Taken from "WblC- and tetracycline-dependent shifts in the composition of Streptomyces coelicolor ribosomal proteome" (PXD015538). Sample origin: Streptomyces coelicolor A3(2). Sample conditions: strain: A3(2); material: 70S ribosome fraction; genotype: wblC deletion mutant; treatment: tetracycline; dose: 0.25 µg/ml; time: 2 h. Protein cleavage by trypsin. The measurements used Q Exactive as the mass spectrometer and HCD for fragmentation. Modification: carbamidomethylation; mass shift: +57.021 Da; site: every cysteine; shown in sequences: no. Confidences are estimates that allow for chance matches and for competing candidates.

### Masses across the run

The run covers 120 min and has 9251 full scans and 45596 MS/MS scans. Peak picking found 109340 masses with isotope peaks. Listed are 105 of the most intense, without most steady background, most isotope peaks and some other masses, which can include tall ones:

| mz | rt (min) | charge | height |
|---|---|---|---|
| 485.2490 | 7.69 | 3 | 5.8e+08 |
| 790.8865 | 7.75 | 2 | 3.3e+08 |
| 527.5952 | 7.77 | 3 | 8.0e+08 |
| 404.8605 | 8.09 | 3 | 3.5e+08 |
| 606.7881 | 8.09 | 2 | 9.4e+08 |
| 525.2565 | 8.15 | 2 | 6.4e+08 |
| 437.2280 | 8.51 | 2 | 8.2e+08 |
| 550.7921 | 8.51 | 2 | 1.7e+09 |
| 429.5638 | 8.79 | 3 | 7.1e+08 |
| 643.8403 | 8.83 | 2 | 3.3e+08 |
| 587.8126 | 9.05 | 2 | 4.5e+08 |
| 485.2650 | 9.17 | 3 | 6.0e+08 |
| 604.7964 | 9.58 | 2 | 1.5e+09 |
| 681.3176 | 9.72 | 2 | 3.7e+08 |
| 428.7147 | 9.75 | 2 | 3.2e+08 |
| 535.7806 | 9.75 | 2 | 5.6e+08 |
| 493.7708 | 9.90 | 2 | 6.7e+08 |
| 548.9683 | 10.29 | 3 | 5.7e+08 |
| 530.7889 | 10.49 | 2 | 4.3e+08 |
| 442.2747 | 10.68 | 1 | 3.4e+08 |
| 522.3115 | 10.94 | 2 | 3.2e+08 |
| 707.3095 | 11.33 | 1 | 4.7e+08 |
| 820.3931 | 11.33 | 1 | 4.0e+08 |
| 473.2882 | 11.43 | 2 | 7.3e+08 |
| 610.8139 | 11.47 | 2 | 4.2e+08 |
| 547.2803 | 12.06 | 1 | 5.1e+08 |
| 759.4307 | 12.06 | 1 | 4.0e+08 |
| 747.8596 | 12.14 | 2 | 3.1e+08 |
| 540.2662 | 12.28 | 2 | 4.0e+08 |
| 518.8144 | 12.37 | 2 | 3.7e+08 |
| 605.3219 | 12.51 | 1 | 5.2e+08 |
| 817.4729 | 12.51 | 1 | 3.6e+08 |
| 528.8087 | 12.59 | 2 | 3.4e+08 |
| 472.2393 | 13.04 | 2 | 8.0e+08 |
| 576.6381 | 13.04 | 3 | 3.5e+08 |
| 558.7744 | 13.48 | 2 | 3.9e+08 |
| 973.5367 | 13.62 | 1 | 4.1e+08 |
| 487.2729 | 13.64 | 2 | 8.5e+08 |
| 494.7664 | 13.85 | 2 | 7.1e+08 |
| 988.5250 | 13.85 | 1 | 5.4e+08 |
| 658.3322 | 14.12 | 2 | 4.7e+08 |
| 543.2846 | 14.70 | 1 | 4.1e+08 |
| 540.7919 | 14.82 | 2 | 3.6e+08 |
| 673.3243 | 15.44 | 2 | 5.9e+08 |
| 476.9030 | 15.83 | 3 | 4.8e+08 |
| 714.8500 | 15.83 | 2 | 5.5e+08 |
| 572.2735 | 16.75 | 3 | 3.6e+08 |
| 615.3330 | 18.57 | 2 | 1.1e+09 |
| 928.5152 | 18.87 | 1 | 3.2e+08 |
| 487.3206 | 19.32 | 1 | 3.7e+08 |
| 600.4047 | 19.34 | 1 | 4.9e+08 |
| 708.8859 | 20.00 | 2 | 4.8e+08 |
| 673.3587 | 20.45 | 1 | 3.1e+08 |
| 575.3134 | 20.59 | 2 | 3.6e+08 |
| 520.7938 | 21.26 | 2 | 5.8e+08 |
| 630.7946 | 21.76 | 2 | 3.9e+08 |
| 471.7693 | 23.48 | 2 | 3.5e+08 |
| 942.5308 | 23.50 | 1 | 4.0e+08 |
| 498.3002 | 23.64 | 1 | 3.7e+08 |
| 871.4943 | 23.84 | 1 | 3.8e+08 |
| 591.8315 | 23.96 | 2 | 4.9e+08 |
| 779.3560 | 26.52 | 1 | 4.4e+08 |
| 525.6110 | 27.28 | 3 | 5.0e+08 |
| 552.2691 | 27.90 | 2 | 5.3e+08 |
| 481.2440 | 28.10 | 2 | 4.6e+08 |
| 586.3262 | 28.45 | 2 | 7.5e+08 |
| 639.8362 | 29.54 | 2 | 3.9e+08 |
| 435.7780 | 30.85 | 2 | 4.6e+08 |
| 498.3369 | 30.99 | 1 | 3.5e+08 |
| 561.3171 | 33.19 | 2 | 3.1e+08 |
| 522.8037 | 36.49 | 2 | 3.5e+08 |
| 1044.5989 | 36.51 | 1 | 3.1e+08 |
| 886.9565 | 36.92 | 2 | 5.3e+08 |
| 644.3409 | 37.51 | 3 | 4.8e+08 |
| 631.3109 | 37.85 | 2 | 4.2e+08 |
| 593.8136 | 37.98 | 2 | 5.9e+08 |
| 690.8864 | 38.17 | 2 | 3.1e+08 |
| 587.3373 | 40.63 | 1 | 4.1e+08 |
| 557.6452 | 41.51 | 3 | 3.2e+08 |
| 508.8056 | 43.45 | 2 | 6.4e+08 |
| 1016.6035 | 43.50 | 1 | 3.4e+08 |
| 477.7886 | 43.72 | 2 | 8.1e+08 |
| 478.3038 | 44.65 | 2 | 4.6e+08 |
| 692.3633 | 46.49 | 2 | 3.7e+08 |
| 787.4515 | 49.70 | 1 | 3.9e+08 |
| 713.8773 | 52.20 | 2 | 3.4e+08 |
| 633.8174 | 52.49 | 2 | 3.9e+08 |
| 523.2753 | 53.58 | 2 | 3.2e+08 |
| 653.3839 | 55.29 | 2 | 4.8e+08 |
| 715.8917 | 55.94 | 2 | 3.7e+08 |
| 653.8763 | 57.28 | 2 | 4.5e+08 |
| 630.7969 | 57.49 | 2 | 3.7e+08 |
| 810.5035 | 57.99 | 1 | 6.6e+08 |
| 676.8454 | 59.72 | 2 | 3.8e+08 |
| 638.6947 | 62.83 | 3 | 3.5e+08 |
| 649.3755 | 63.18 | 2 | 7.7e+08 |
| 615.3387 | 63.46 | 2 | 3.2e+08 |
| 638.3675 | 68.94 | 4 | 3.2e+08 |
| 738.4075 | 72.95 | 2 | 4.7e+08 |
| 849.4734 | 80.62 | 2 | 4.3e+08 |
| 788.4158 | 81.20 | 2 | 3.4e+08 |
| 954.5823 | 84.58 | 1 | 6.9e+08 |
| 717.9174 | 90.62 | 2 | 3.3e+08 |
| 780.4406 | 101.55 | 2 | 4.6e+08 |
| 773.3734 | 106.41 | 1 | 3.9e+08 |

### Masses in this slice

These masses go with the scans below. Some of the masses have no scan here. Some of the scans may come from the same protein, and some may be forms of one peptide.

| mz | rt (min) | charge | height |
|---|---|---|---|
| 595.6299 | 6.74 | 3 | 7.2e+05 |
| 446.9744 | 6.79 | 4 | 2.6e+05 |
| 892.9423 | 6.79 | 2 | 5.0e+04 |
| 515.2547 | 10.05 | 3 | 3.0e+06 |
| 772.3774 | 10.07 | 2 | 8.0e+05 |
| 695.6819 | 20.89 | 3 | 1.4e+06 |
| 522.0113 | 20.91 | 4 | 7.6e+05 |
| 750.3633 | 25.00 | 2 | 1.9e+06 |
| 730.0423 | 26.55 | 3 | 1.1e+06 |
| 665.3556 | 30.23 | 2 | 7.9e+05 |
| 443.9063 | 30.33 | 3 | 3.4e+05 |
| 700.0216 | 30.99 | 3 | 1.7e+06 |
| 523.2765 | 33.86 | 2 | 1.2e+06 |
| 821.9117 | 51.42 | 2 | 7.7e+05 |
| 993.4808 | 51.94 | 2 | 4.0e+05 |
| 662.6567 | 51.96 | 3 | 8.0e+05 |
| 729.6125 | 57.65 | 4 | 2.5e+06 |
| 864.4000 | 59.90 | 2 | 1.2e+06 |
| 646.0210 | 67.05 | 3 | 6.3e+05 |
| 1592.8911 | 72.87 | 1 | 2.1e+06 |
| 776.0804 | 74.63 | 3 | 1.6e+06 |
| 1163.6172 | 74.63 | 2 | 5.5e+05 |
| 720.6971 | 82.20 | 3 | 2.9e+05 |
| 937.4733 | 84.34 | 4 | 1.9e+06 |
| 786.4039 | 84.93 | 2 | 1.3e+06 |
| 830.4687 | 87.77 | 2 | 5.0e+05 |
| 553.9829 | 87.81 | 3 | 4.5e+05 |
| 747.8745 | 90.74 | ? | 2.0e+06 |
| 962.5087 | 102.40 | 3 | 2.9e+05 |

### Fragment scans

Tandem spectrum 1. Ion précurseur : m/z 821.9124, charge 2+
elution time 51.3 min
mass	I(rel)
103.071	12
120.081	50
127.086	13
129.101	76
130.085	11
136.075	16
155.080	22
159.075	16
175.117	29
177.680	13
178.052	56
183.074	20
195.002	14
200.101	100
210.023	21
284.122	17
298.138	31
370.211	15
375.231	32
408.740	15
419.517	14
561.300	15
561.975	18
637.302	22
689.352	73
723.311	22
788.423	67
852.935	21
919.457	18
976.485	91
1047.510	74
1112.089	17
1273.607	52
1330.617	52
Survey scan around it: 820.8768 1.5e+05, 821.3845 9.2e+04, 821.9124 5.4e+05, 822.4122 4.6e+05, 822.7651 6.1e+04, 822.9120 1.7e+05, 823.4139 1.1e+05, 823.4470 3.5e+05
Matched peaks: 175.117 (y1 +R); 375.231 (y3 +LS); 561.300 (y5 +AD); 689.352 (y7 +GA); 788.423 (y8 +V); 919.457 (y9 +M); 976.485 (y10 +G); 1047.510 (y11 +A); 1273.607 (y13 +PE); 637.302 (y13^2); 1330.617 (y14 +G); 200.101 (b2 +AQ); 370.211 (b4 +LG); 183.074 (b2-17); 127.086 (internal GP-28); 155.080 (internal GP); 284.122 (internal GPE); 298.138 (internal PEA)
Rank 1: AQLGPEAGMVGAADLSR - firm, 99%
Source protein: Glucokinase (SCO6260, Q9RKT2)

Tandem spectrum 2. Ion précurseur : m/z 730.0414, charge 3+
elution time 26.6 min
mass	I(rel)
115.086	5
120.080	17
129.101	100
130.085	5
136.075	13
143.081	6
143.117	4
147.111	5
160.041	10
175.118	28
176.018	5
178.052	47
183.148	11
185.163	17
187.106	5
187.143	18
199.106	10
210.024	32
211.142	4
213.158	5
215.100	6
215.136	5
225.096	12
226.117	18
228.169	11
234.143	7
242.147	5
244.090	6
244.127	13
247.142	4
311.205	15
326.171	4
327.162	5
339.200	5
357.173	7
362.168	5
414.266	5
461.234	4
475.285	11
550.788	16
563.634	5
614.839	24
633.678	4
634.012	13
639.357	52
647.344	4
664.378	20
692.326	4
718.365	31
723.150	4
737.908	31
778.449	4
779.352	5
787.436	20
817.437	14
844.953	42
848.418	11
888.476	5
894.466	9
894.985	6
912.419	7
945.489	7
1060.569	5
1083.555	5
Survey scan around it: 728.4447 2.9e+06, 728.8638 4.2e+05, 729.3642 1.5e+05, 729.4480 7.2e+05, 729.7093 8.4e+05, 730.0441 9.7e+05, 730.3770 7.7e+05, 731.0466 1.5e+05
Matched peaks: 147.111 (y1 +K); 234.143 (y2 +S); 475.285 (y4 +LQ); 718.365 (y7 +GAD); 817.437 (y8 +V); 888.476 (y9 +A); 945.489 (y10 +G); 143.081 (b2 +AA); 244.127 (b3 +T); 129.101 (y1-18); 130.085 (y1-17); 226.117 (b3-18); 339.200 (b4-18); 848.418 (b19-17^2); 115.086 (a2)
Rank 1: AATITAKPTGDNTGAVGADLQSK isolated at M+1 - fair, 80%; or AATITAKPTGDN(deam)TGAVGADLQSK - speculative, 10%
Deamidation and a 13C precursor both add about 1 Da.
Source protein: Integral membrane efflux protein (SCO2164, Q8CK05)

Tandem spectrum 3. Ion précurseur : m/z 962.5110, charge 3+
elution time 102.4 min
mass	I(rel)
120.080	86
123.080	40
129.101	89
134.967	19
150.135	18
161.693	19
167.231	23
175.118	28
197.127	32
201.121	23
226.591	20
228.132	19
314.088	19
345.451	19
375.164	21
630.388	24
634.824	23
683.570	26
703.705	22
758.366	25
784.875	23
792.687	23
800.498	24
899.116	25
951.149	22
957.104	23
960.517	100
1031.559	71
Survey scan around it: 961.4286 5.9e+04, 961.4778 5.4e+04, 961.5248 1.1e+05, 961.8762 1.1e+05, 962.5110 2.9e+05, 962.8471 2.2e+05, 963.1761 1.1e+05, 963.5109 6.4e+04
Matched peaks: 175.118 (y1 +R); 630.388 (y6); 800.498 (y8 +GL); 960.517 (y9 +C); 1031.559 (y10 +A); 228.132 (b3 +AGV); 375.164 (b4 +M(ox)); 758.366 (b8)
Rank 1: AGVM(ox)VVNAPTSNIVTAAELACGLIVATAR - good, 90%
Source protein: D-3-phosphoglycerate dehydrogenase (serA, Q9Z564)

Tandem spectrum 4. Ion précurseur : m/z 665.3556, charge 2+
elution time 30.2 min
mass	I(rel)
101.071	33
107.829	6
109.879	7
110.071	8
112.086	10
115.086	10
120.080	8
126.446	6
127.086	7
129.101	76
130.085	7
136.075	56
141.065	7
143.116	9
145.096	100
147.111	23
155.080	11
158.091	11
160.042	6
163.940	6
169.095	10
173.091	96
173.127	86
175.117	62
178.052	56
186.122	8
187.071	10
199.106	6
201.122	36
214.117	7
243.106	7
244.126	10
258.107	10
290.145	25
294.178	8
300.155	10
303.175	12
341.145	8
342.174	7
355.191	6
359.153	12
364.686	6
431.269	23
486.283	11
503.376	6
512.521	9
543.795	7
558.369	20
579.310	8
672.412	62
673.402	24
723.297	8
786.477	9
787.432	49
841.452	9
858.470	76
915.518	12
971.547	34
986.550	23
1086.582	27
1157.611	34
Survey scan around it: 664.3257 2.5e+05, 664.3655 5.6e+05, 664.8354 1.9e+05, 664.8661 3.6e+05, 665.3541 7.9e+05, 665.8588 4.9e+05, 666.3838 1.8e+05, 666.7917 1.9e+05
Matched peaks: 175.117 (y1 +R); 303.175 (y2 +Q); 431.269 (y3 +K); 672.412 (y5 +QL); 787.432 (y6 +D); 858.470 (y7 +A); 971.547 (y8 +L); 486.283 (y8^2); 1086.582 (y9 +D); 543.795 (y9^2); 1157.611 (y10 +A); 579.310 (y10^2); 173.091 (b2 +TA); 244.126 (b3 +A); 359.153 (b4 +D); 158.091 (y1-17); 841.452 (y7-17); 155.080 (b2-18); 341.145 (b4-18); 145.096 (a2); 187.071 (internal AD); 258.107 (internal AAD); 300.155 (internal ADL); 101.071 (Q immonium); 112.086 (R-17 immonium)
Rank 1: TAADLADQLKQR - firm, 99%
Source protein: RNA helicase (SCO5166, Q9FBJ2)

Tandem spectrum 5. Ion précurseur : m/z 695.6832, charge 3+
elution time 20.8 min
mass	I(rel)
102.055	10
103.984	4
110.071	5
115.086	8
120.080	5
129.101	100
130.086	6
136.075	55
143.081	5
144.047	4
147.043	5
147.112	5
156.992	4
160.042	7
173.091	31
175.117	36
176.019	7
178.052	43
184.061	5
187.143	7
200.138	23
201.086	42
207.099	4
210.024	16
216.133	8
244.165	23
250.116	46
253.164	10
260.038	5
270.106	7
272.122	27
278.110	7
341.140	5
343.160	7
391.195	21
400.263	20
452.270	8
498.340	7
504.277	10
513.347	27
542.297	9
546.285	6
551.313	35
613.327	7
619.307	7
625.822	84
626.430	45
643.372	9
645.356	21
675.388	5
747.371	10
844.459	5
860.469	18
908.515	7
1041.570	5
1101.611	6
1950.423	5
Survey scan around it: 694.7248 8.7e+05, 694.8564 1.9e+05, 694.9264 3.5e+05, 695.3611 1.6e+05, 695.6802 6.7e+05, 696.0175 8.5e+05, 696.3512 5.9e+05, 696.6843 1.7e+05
Matched peaks: 147.112 (y1 +K); 244.165 (y2 +P); 643.372 (y6); 201.086 (b2 +AE); 272.122 (b3 +A); 343.160 (b4 +A); 542.297 (b6 +AK); 613.327 (b7 +A); 129.101 (y1-18); 130.086 (y1-17); 173.091 (a2); 102.055 (E immonium)
Rank 1: AEAAAKAEAAADTAEAAEAKPK - good, 90%
Source protein: RNA helicase (SCO5166, Q9FBJ2)

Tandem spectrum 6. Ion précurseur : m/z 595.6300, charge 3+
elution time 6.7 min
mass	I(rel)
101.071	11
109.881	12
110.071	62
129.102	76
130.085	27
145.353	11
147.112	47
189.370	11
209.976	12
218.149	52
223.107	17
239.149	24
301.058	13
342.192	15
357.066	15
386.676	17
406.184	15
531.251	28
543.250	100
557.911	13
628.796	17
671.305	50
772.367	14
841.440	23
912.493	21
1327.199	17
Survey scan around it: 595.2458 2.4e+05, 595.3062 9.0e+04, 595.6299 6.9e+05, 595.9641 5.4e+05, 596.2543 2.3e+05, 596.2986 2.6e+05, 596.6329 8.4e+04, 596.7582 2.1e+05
Matched peaks: 147.112 (y1 +K); 218.149 (y2 +A); 342.192 (y6^2); 841.440 (y8 +GT); 912.493 (y9 +A); 543.250 (b5); 671.305 (b6 +Q); 772.367 (b7 +T); 386.676 (b7^2); 129.102 (y1-18); 130.085 (y1-17); 239.149 (b2-17); 101.071 (Q immonium); 110.071 (H immonium)
Rank 1: VRDGDQTTAGTHQTVAK - firm, 99%
Source protein: Membrane protein (SCO3895, Q9X8T1)

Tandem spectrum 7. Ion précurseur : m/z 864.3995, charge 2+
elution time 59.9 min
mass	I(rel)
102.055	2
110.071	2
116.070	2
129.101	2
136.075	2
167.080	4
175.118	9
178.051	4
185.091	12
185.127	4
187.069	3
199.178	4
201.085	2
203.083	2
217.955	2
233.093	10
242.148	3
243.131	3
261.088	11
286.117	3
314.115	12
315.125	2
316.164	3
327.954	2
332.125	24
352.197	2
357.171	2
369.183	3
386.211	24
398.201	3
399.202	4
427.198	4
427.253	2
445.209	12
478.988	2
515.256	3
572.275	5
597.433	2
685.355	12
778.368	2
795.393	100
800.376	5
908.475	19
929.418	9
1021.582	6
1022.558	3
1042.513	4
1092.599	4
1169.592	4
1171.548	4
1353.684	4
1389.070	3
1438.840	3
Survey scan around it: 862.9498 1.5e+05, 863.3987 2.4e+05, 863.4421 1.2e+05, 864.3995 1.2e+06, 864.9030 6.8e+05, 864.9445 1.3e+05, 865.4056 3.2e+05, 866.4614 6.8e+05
Matched peaks: 175.118 (y1 +R); 386.211 (y4 +PGG); 515.256 (y5 +E); 572.275 (y6 +G); 685.355 (y7 +L); 800.376 (y8 +D); 929.418 (y9 +E); 1042.513 (y10 +L); 1171.548 (y11 +E); 242.148 (b3 +AGL); 357.171 (b4 +D); 369.183 (y4-17); 102.055 (E immonium)
Rank 1: AGLDAEELEDLGEPGGR - firm, 99%
Source protein: RNA helicase (SCO5166, Q9FBJ2)

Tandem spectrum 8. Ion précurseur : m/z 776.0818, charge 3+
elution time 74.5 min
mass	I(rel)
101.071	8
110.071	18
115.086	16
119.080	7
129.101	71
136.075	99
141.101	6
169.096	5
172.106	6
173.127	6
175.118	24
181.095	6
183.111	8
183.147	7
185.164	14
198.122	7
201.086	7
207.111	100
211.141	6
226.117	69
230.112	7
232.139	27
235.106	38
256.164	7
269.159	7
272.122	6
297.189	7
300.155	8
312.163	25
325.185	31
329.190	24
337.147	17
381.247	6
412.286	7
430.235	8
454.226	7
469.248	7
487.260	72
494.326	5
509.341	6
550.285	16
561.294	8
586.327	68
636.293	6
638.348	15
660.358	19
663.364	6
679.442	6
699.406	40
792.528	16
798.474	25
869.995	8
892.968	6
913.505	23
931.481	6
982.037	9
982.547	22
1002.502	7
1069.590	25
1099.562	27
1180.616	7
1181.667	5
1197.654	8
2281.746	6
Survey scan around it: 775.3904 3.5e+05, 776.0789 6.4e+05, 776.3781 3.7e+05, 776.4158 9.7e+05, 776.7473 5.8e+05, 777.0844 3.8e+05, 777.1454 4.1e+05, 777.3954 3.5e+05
Matched peaks: 175.118 (y1 +R); 232.139 (y2 +G); 329.190 (y3 +P); 430.235 (y4 +T); 487.260 (y5 +G); 586.327 (y6 +V); 699.406 (y7 +I); 798.474 (y8 +V); 913.505 (y9 +D); 1069.590 (y11 +GV); 1197.654 (y12 +Q); 663.364 (y13^2 +K); 982.037 (y19^2); 235.106 (b2 +AY); 312.163 (y3-17); 469.248 (y5-18); 1180.616 (y12-17); 207.111 (a2); 198.122 (internal PQ-28); 201.086 (internal EA); 226.117 (internal PQ); 272.122 (internal GVD); 300.155 (internal VEA); 325.185 (internal PQV); 454.226 (internal EPQV); 638.348 (internal PQVEAL); 101.071 (Q immonium); 136.075 (Y immonium)
Rank 1: AYEPQVEALKQGVDVIVGTPGR - firm, 99%
Source protein: RNA helicase (SCO5166, Q9FBJ2)

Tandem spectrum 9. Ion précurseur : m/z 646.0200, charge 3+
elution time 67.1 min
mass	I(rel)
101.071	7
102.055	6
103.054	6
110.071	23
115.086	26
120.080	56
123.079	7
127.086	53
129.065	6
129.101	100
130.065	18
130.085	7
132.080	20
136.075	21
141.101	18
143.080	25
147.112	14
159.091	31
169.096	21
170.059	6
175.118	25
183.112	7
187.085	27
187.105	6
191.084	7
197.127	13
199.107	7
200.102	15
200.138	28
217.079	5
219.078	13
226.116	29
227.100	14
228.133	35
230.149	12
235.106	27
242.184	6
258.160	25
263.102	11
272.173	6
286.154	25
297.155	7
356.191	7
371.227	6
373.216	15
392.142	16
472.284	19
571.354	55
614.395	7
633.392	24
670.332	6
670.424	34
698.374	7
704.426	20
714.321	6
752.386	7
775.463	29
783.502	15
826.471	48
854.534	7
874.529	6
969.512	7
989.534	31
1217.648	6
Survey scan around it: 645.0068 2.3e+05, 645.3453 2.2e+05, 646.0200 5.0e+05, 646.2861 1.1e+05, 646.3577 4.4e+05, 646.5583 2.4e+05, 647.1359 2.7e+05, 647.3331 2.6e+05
Matched peaks: 175.118 (y1 +R); 373.216 (y3 +PT); 472.284 (y4 +V); 571.354 (y5 +V); 670.424 (y6 +V); 783.502 (y7 +L); 854.534 (y8 +A); 143.080 (b2 +AA); 670.332 (b7); 258.160 (y2-18); 356.191 (y3-17); 228.133 (y4-17^2); 115.086 (a2); 297.155 (internal APQ); 101.071 (Q immonium); 102.055 (E immonium)
Rank 1: AAPESLTDAPQALVVVPTR isolated at M+1 - firm, 99%
Source protein: RNA helicase (SCO5166, Q9FBJ2)

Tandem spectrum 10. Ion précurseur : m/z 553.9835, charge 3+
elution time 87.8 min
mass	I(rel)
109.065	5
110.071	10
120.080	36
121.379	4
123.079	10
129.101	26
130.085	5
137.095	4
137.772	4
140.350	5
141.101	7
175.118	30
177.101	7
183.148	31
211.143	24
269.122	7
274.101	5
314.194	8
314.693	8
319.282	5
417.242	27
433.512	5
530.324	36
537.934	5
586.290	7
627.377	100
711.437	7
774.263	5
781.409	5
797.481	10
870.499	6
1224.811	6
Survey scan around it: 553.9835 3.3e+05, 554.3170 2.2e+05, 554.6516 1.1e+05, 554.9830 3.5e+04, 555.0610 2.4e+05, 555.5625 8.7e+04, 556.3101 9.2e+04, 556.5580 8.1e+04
Matched peaks: 175.118 (y1 +R); 417.242 (y3 +LE); 530.324 (y4 +L); 627.377 (y5 +P); 314.194 (y5^2); 797.481 (y7 +GL); 183.148 (internal LP-28); 211.143 (internal LP); 120.080 (F immonium)
Rank 1: TGTGKTLGFGLPLLER - good, 90%
Source protein: RNA helicase (SCO5166, Q9FBJ2)

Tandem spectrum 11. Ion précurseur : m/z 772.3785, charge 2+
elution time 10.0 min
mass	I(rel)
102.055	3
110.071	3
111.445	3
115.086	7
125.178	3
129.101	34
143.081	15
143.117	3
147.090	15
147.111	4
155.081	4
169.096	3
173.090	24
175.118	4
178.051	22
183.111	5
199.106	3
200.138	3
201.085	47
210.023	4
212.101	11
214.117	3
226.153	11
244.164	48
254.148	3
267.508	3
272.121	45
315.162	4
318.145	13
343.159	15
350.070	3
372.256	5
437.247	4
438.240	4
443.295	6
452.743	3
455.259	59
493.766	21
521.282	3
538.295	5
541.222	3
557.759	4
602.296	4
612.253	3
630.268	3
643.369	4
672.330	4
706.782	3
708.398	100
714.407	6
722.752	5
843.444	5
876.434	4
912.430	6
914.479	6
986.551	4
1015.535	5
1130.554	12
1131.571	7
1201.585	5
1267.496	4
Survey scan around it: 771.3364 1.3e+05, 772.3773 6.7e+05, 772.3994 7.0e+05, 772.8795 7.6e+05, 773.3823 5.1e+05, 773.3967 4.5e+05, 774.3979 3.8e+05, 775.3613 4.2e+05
Compared with scan 5, the neutral mass is about 541.29 Da lighter. Shared peaks include that scan's b2, b3, b4, y1, y2 and y6.
Matched peaks: 147.111 (y1 +K); 244.164 (y2 +P); 372.256 (y3 +K); 443.295 (y4 +A); 643.369 (y6 +AE); 714.407 (y7 +A); 843.444 (y8 +E); 914.479 (y9 +A); 1015.535 (y10 +T); 1130.554 (y11 +D); 1201.585 (y12 +A); 672.330 (y14^2 +AA); 201.085 (b2 +AE); 272.121 (b3 +A); 343.159 (b4 +A); 630.268 (b7 +ADT); 129.101 (y1-18); 226.153 (y2-18); 612.253 (b7-18); 173.090 (a2); 315.162 (a4); 214.117 (internal AAA); 102.055 (E immonium)
Rank 1: AEAAADTAEAAEAKPK - firm, 99%
Source protein: RNA helicase (SCO5166, Q9FBJ2)

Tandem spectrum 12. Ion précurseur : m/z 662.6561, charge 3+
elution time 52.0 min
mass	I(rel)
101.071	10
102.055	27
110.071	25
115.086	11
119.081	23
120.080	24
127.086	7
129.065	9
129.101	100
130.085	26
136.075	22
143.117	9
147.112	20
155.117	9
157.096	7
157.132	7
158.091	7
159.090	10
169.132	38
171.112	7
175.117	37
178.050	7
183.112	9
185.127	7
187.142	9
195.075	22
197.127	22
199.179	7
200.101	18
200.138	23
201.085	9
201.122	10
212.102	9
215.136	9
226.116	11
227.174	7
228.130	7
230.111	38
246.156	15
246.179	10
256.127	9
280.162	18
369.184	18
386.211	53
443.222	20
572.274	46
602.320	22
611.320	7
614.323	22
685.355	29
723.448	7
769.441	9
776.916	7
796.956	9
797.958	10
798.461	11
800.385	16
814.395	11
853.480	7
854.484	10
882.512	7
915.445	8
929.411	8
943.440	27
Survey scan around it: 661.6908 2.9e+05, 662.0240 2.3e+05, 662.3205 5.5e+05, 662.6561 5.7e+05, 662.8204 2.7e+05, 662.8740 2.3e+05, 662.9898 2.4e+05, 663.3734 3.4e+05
Matched peaks: 175.117 (y1 +R); 572.274 (y6); 800.385 (y8 +DL); 386.211 (b4); 614.323 (b6 +LD); 685.355 (b7 +A); 814.395 (b8 +E); 943.440 (b9 +E); 158.091 (y1-17); 369.184 (b4-17); 915.445 (a9); 212.102 (internal PGG); 102.055 (E immonium)
Rank 1: TRAGLDAEELEDLGEPGGR isolated at M+1 - good, 90%
Source protein: RNA helicase (SCO5166, Q9FBJ2)

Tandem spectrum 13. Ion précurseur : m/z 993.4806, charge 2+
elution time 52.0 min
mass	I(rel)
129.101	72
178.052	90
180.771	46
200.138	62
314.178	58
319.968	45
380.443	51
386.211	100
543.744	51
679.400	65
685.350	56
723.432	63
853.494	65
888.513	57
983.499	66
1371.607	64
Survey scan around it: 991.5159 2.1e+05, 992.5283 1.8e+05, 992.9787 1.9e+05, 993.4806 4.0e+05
Matched peaks: 386.211 (b4); 685.350 (b7 +LDA)
Rank 1: TRAGLDAEELEDLGEPGGR isolated at M+1 - speculative, 30%; or something else - fair, 70%
Source protein: RNA helicase (SCO5166, Q9FBJ2), if the peptide is right

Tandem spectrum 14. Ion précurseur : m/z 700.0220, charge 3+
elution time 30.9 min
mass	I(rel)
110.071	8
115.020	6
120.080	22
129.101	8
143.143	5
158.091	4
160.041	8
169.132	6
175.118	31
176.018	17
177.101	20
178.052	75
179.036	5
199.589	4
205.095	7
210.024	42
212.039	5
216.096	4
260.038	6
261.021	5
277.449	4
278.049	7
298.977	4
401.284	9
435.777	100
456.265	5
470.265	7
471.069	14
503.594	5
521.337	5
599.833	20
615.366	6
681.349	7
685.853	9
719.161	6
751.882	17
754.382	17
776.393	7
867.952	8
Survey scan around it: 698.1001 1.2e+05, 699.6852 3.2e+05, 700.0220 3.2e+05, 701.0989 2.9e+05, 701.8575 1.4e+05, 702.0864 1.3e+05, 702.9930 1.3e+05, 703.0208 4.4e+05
Matched peaks: 175.118 (y1 +R); 599.833 (y11^2); 685.853 (y13^2 +GD); 754.382 (y14^2 +H); 867.952 (y17^2 +GAV); 205.095 (b2 +GF); 158.091 (y1-17); 470.265 (y4-17); 177.101 (a2); 216.096 (internal ASG); 110.071 (H immonium); 120.080 (F immonium)
Rank 1: GFASGAVHGDLGQGAREQALR isolated at M+1 - good, 90%
Source protein: RNA helicase (SCO5166, Q9FBJ2)

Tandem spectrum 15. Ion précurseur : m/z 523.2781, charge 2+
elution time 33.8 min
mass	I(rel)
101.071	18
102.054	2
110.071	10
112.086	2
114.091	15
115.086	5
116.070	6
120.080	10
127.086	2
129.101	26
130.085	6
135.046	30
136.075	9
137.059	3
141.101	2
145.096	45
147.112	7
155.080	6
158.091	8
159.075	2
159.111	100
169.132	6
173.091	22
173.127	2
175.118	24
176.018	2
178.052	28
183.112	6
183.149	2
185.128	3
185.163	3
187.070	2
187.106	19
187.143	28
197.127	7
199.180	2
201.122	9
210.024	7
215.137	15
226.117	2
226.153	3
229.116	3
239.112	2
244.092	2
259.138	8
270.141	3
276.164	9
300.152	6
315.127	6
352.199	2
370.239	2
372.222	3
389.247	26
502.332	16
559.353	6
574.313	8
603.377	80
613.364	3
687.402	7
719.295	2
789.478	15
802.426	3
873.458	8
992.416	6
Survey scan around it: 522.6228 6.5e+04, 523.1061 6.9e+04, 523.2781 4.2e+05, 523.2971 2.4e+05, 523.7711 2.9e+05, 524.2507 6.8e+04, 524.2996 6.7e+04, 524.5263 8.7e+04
Against scan 4, this peptide measures about 284.15 Da lighter. The peaks in common include scan 4's b2. Moved by the same mass: scan 4's y3 to 147.112 (y1 here), y7 to 574.313 (y5 here), y8 to 687.402 (y6 here), y9 to 802.426 (y7 here), y10 to 873.458 (y8 here).
Matched peaks: 147.112 (y1 +K); 574.313 (y5); 687.402 (y6 +L); 802.426 (y7 +D); 873.458 (y8 +A); 173.091 (b2 +TA); 129.101 (y1-18); 130.085 (y1-17); 370.239 (y3-18); 155.080 (b2-18); 226.117 (b3-18); 145.096 (a2); 101.071 (Q immonium)
Rank 1: TAADLADQLK - firm, 99%
Source protein: RNA helicase (SCO5166, Q9FBJ2)

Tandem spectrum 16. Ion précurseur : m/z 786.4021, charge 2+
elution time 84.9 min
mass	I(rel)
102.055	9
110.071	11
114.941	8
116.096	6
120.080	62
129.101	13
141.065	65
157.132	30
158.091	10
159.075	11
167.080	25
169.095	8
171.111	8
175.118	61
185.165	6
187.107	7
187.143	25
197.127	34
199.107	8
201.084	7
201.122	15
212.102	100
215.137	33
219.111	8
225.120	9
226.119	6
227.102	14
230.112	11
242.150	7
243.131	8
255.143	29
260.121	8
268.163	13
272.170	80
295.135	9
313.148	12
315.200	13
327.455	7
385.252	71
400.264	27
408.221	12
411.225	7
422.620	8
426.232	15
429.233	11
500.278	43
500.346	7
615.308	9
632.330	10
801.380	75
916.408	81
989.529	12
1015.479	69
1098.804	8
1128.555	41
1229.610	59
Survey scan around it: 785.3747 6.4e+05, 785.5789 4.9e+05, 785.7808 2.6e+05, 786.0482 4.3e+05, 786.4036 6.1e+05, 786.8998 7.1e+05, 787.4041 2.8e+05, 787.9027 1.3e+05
Matched peaks: 175.118 (y1 +R); 272.170 (y2 +P); 385.252 (y3 +I); 500.278 (y4 +D); 615.308 (y5 +D); 801.380 (y6 +W); 916.408 (y7 +D); 1015.479 (y8 +V); 1128.555 (y9 +L); 1229.610 (y10 +T); 159.075 (b2 +GT); 230.112 (b3 +A); 158.091 (y1-17); 255.143 (y2-17); 141.065 (b2-18); 212.102 (b3-18); 426.232 (b5-18); 187.143 (internal IT-28); 197.127 (internal IT-18); 215.137 (internal IT); 429.233 (internal TLVD)
Rank 1: GTAITLVDWDDIPR - firm, 99%
Source protein: RNA helicase (SCO5166, Q9FBJ2)

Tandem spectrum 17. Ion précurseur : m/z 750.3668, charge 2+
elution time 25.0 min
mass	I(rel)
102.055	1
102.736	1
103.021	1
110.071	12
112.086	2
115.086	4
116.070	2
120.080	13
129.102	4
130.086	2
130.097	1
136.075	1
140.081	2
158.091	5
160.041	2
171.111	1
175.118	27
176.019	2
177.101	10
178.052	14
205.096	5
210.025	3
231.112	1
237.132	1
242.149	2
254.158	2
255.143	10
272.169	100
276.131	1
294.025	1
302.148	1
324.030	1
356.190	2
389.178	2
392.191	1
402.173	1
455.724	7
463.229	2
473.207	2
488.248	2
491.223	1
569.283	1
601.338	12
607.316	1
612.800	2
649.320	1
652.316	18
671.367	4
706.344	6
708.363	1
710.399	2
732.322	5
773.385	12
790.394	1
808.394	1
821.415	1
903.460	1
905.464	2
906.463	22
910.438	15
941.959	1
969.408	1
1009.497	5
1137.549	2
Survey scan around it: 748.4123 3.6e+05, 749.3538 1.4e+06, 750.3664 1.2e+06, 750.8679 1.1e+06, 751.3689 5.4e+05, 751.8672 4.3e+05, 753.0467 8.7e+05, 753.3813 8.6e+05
Matched peaks: 175.118 (y1 +R); 488.248 (y5); 601.338 (y6 +L); 773.385 (y8 +GD); 910.438 (y9 +H); 455.724 (y9^2); 1009.497 (y10 +V); 569.283 (y12^2 +GA); 612.800 (y13^2 +S); 205.096 (b2 +GF); 276.131 (b3 +A); 491.223 (b6 +SGA); 158.091 (y1-17); 402.173 (b5-18); 473.207 (b6-18); 177.101 (a2); 463.229 (a6); 356.190 (internal LGQG); 110.071 (H immonium); 112.086 (R-17 immonium); 120.080 (F immonium)
Rank 1: GFASGAVHGDLGQGAR - firm, 99%
Source protein: RNA helicase (SCO5166, Q9FBJ2)

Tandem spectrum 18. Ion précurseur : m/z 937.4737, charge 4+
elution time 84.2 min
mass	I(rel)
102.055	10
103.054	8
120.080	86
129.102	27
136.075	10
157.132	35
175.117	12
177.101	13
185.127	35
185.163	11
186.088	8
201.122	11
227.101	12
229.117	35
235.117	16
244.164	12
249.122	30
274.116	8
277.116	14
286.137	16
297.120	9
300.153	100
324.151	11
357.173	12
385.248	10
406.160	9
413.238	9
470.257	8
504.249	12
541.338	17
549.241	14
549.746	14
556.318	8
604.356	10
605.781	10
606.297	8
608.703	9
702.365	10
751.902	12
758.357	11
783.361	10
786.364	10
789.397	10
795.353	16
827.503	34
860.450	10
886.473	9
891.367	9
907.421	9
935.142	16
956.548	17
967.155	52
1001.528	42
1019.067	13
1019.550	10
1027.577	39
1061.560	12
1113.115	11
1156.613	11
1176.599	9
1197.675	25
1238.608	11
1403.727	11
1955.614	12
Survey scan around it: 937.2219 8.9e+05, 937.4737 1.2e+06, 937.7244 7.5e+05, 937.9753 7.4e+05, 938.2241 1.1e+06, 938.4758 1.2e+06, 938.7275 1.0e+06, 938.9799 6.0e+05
Matched peaks: 175.117 (y1 +R); 385.248 (y3 +LP); 541.338 (y5 +GV); 827.503 (y8 +GTK); 956.548 (y9 +E); 1027.577 (y10 +A); 1197.675 (y12 +GI); 1019.067 (y19^2); 1113.115 (y21^2 +TS); 1156.613 (y22^2 +S); 967.155 (y27^3); 185.127 (b2 +AL); 300.153 (b3 +D); 413.238 (b4 +L); 470.257 (b5 +G); 157.132 (a2); 201.122 (internal LD-28); 227.101 (internal PE); 229.117 (internal LD); 235.117 (internal PH); 286.137 (internal DLG); 324.151 (internal PPE); 102.055 (E immonium); 120.080 (F immonium); 136.075 (Y immonium)
Rank 1: ALDLGFNDPPETYSTSPHLYTDLGIAEGTKGVLPR isolated at M+2 - good, 85%; or something else - speculative, 15%
Source protein: RNA helicase (SCO5166, Q9FBJ2)

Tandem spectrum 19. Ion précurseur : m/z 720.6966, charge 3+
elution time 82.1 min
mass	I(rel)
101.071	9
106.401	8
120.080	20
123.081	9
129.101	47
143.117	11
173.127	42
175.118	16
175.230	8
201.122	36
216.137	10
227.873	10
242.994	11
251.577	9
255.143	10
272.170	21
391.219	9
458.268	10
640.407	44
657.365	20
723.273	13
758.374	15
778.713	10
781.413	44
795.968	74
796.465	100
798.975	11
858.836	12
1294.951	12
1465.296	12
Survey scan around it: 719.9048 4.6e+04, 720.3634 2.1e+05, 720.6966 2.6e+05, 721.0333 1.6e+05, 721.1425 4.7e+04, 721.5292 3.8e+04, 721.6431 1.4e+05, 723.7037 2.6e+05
Matched peaks: 175.118 (y1 +R); 272.170 (y2 +P); 458.268 (y4 +SV); 657.365 (y6 +AQ); 201.122 (b2 +TV); 255.143 (y2-17); 173.127 (a2); 101.071 (Q immonium)
Rank 1: TVAGLDDVTDVTSDLAQSVPR isolated at M+1 - good, 90%
Source protein: Integral membrane efflux protein (SCO2164, Q8CK05)

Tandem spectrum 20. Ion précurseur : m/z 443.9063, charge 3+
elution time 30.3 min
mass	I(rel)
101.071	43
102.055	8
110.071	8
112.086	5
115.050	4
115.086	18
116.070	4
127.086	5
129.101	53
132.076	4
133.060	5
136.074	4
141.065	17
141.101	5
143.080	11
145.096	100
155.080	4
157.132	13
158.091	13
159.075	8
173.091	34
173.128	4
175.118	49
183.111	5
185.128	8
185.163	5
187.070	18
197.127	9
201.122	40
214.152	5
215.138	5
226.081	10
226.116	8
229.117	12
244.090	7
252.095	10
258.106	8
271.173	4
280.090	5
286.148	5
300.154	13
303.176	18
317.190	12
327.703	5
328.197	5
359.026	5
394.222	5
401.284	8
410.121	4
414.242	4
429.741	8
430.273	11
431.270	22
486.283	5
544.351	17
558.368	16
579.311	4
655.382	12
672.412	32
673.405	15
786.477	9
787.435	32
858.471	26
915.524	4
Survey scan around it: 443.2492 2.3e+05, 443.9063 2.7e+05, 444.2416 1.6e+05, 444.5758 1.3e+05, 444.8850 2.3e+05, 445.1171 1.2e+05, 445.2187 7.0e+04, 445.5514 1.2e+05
Same neutral mass as scan 4, in a different charge state and at about the same time. Recurring here: scan 4's y1, y2, y3, y5, y6, y7, y8^2 and y10^2.
Matched peaks: 175.118 (y1 +R); 303.176 (y2 +Q); 431.270 (y3 +K); 544.351 (y4 +L); 672.412 (y5 +Q); 787.435 (y6 +D); 394.222 (y6^2); 858.471 (y7 +A); 429.741 (y7^2); 486.283 (y8^2 +L); 579.311 (y10^2 +AD); 173.091 (b2 +TA); 158.091 (y1-17); 286.148 (y2-17); 414.242 (y3-17); 655.382 (y5-17); 328.197 (y5-17^2); 155.080 (b2-18); 226.116 (b3-18); 145.096 (a2); 115.086 (internal AA-28); 143.080 (internal AA); 157.132 (internal LA-28); 159.075 (internal AD-28); 185.128 (internal LA); 187.070 (internal AD); 201.122 (internal DL-28); 229.117 (internal DL); 244.090 (internal DQ); 258.106 (internal AAD); 300.154 (internal ADL); 101.071 (Q immonium); 112.086 (R-17 immonium)
Rank 1: TAADLADQLKQR - firm, 99%
Source protein: RNA helicase (SCO5166, Q9FBJ2)

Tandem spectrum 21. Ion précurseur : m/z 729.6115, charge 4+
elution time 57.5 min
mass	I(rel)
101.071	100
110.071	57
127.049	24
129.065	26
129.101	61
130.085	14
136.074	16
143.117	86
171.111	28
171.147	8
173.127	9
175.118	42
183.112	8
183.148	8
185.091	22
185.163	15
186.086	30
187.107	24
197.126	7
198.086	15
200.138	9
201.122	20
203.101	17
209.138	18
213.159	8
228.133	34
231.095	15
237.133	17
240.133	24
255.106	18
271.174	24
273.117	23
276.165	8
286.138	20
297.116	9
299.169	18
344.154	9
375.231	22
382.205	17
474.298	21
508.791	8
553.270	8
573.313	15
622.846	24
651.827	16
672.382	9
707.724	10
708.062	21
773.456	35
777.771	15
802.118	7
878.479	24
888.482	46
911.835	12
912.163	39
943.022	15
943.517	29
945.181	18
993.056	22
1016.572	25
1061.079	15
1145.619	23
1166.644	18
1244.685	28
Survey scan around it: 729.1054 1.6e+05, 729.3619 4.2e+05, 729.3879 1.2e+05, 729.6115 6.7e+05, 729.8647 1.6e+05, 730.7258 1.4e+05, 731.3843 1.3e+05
Matched peaks: none
Rank 1: no peptide assigned

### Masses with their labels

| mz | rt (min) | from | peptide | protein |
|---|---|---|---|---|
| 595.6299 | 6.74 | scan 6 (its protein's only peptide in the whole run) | VRDGDQTTAGTHQTVAK | Membrane protein (Q9X8T1) (rests on one peptide) |
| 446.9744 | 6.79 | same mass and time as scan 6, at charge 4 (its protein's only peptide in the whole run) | VRDGDQTTAGTHQTVAK | Membrane protein (Q9X8T1) (rests on one peptide) |
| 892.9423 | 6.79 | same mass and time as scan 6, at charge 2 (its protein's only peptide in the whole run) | VRDGDQTTAGTHQTVAK | Membrane protein (Q9X8T1) (rests on one peptide) |
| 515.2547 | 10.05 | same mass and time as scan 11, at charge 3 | AEAAADTAEAAEAKPK | RNA helicase (Q9FBJ2) |
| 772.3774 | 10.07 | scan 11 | AEAAADTAEAAEAKPK | RNA helicase (Q9FBJ2) |
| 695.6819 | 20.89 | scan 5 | AEAAAKAEAAADTAEAAEAKPK | RNA helicase (Q9FBJ2) |
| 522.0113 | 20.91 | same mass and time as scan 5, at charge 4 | AEAAAKAEAAADTAEAAEAKPK | RNA helicase (Q9FBJ2) |
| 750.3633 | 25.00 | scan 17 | GFASGAVHGDLGQGAR | RNA helicase (Q9FBJ2) |
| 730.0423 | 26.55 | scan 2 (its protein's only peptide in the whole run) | AATITAKPTGDNTGAVGADLQSK isolated at M+1 (uncertain) | Integral membrane efflux protein (Q8CK05) (rests on one peptide) |
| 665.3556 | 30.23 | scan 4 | TAADLADQLKQR | RNA helicase (Q9FBJ2) |
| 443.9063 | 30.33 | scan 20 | TAADLADQLKQR | RNA helicase (Q9FBJ2) |
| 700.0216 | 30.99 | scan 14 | GFASGAVHGDLGQGAREQALR isolated at M+1 | RNA helicase (Q9FBJ2) |
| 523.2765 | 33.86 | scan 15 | TAADLADQLK | RNA helicase (Q9FBJ2) |
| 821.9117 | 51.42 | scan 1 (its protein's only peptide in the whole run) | AQLGPEAGMVGAADLSR | Glucokinase (Q9RKT2) (rests on one peptide) |
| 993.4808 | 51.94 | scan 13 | TRAGLDAEELEDLGEPGGR isolated at M+1 (only a guess) | RNA helicase (Q9FBJ2), if the peptide is right |
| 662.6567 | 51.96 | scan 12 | TRAGLDAEELEDLGEPGGR isolated at M+1 | RNA helicase (Q9FBJ2) |
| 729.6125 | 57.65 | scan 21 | unlabelled | - |
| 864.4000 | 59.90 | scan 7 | AGLDAEELEDLGEPGGR | RNA helicase (Q9FBJ2) |
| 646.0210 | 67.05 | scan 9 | AAPESLTDAPQALVVVPTR isolated at M+1 | RNA helicase (Q9FBJ2) |
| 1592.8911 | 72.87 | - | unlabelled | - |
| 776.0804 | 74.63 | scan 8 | AYEPQVEALKQGVDVIVGTPGR | RNA helicase (Q9FBJ2) |
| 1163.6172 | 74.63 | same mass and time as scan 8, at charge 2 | AYEPQVEALKQGVDVIVGTPGR | RNA helicase (Q9FBJ2) |
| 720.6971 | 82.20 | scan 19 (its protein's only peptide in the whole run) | TVAGLDDVTDVTSDLAQSVPR isolated at M+1 | Integral membrane efflux protein (Q8CK05) (rests on one peptide) |
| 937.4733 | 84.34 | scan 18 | ALDLGFNDPPETYSTSPHLYTDLGIAEGTKGVLPR isolated at M+2 | RNA helicase (Q9FBJ2) |
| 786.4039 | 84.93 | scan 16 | GTAITLVDWDDIPR | RNA helicase (Q9FBJ2) |
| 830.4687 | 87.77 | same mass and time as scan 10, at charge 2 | TGTGKTLGFGLPLLER | RNA helicase (Q9FBJ2) |
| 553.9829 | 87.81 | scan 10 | TGTGKTLGFGLPLLER | RNA helicase (Q9FBJ2) |
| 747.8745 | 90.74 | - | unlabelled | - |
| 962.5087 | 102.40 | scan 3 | AGVM(ox)VVNAPTSNIVTAAELACGLIVATAR | serA |

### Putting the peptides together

- Scans 2 and 19: 2 peptides of Integral membrane efflux protein (SCO2164, Q8CK05). These scans cover residues 689-709 and 800-822 of its 1041 residues.
- Scans 4, 5, 7, 8, 9, 10, 11, 12, 14, 15, 16, 17, 18 and 20: 13 peptides of RNA helicase (SCO5166, Q9FBJ2). These scans cover residues 18-33, 45-63, 92-113, 238-270, 324-337, 344-378, 382-400, 670-685 and 784-805 of its 879 residues. Scan 13 may belong here too.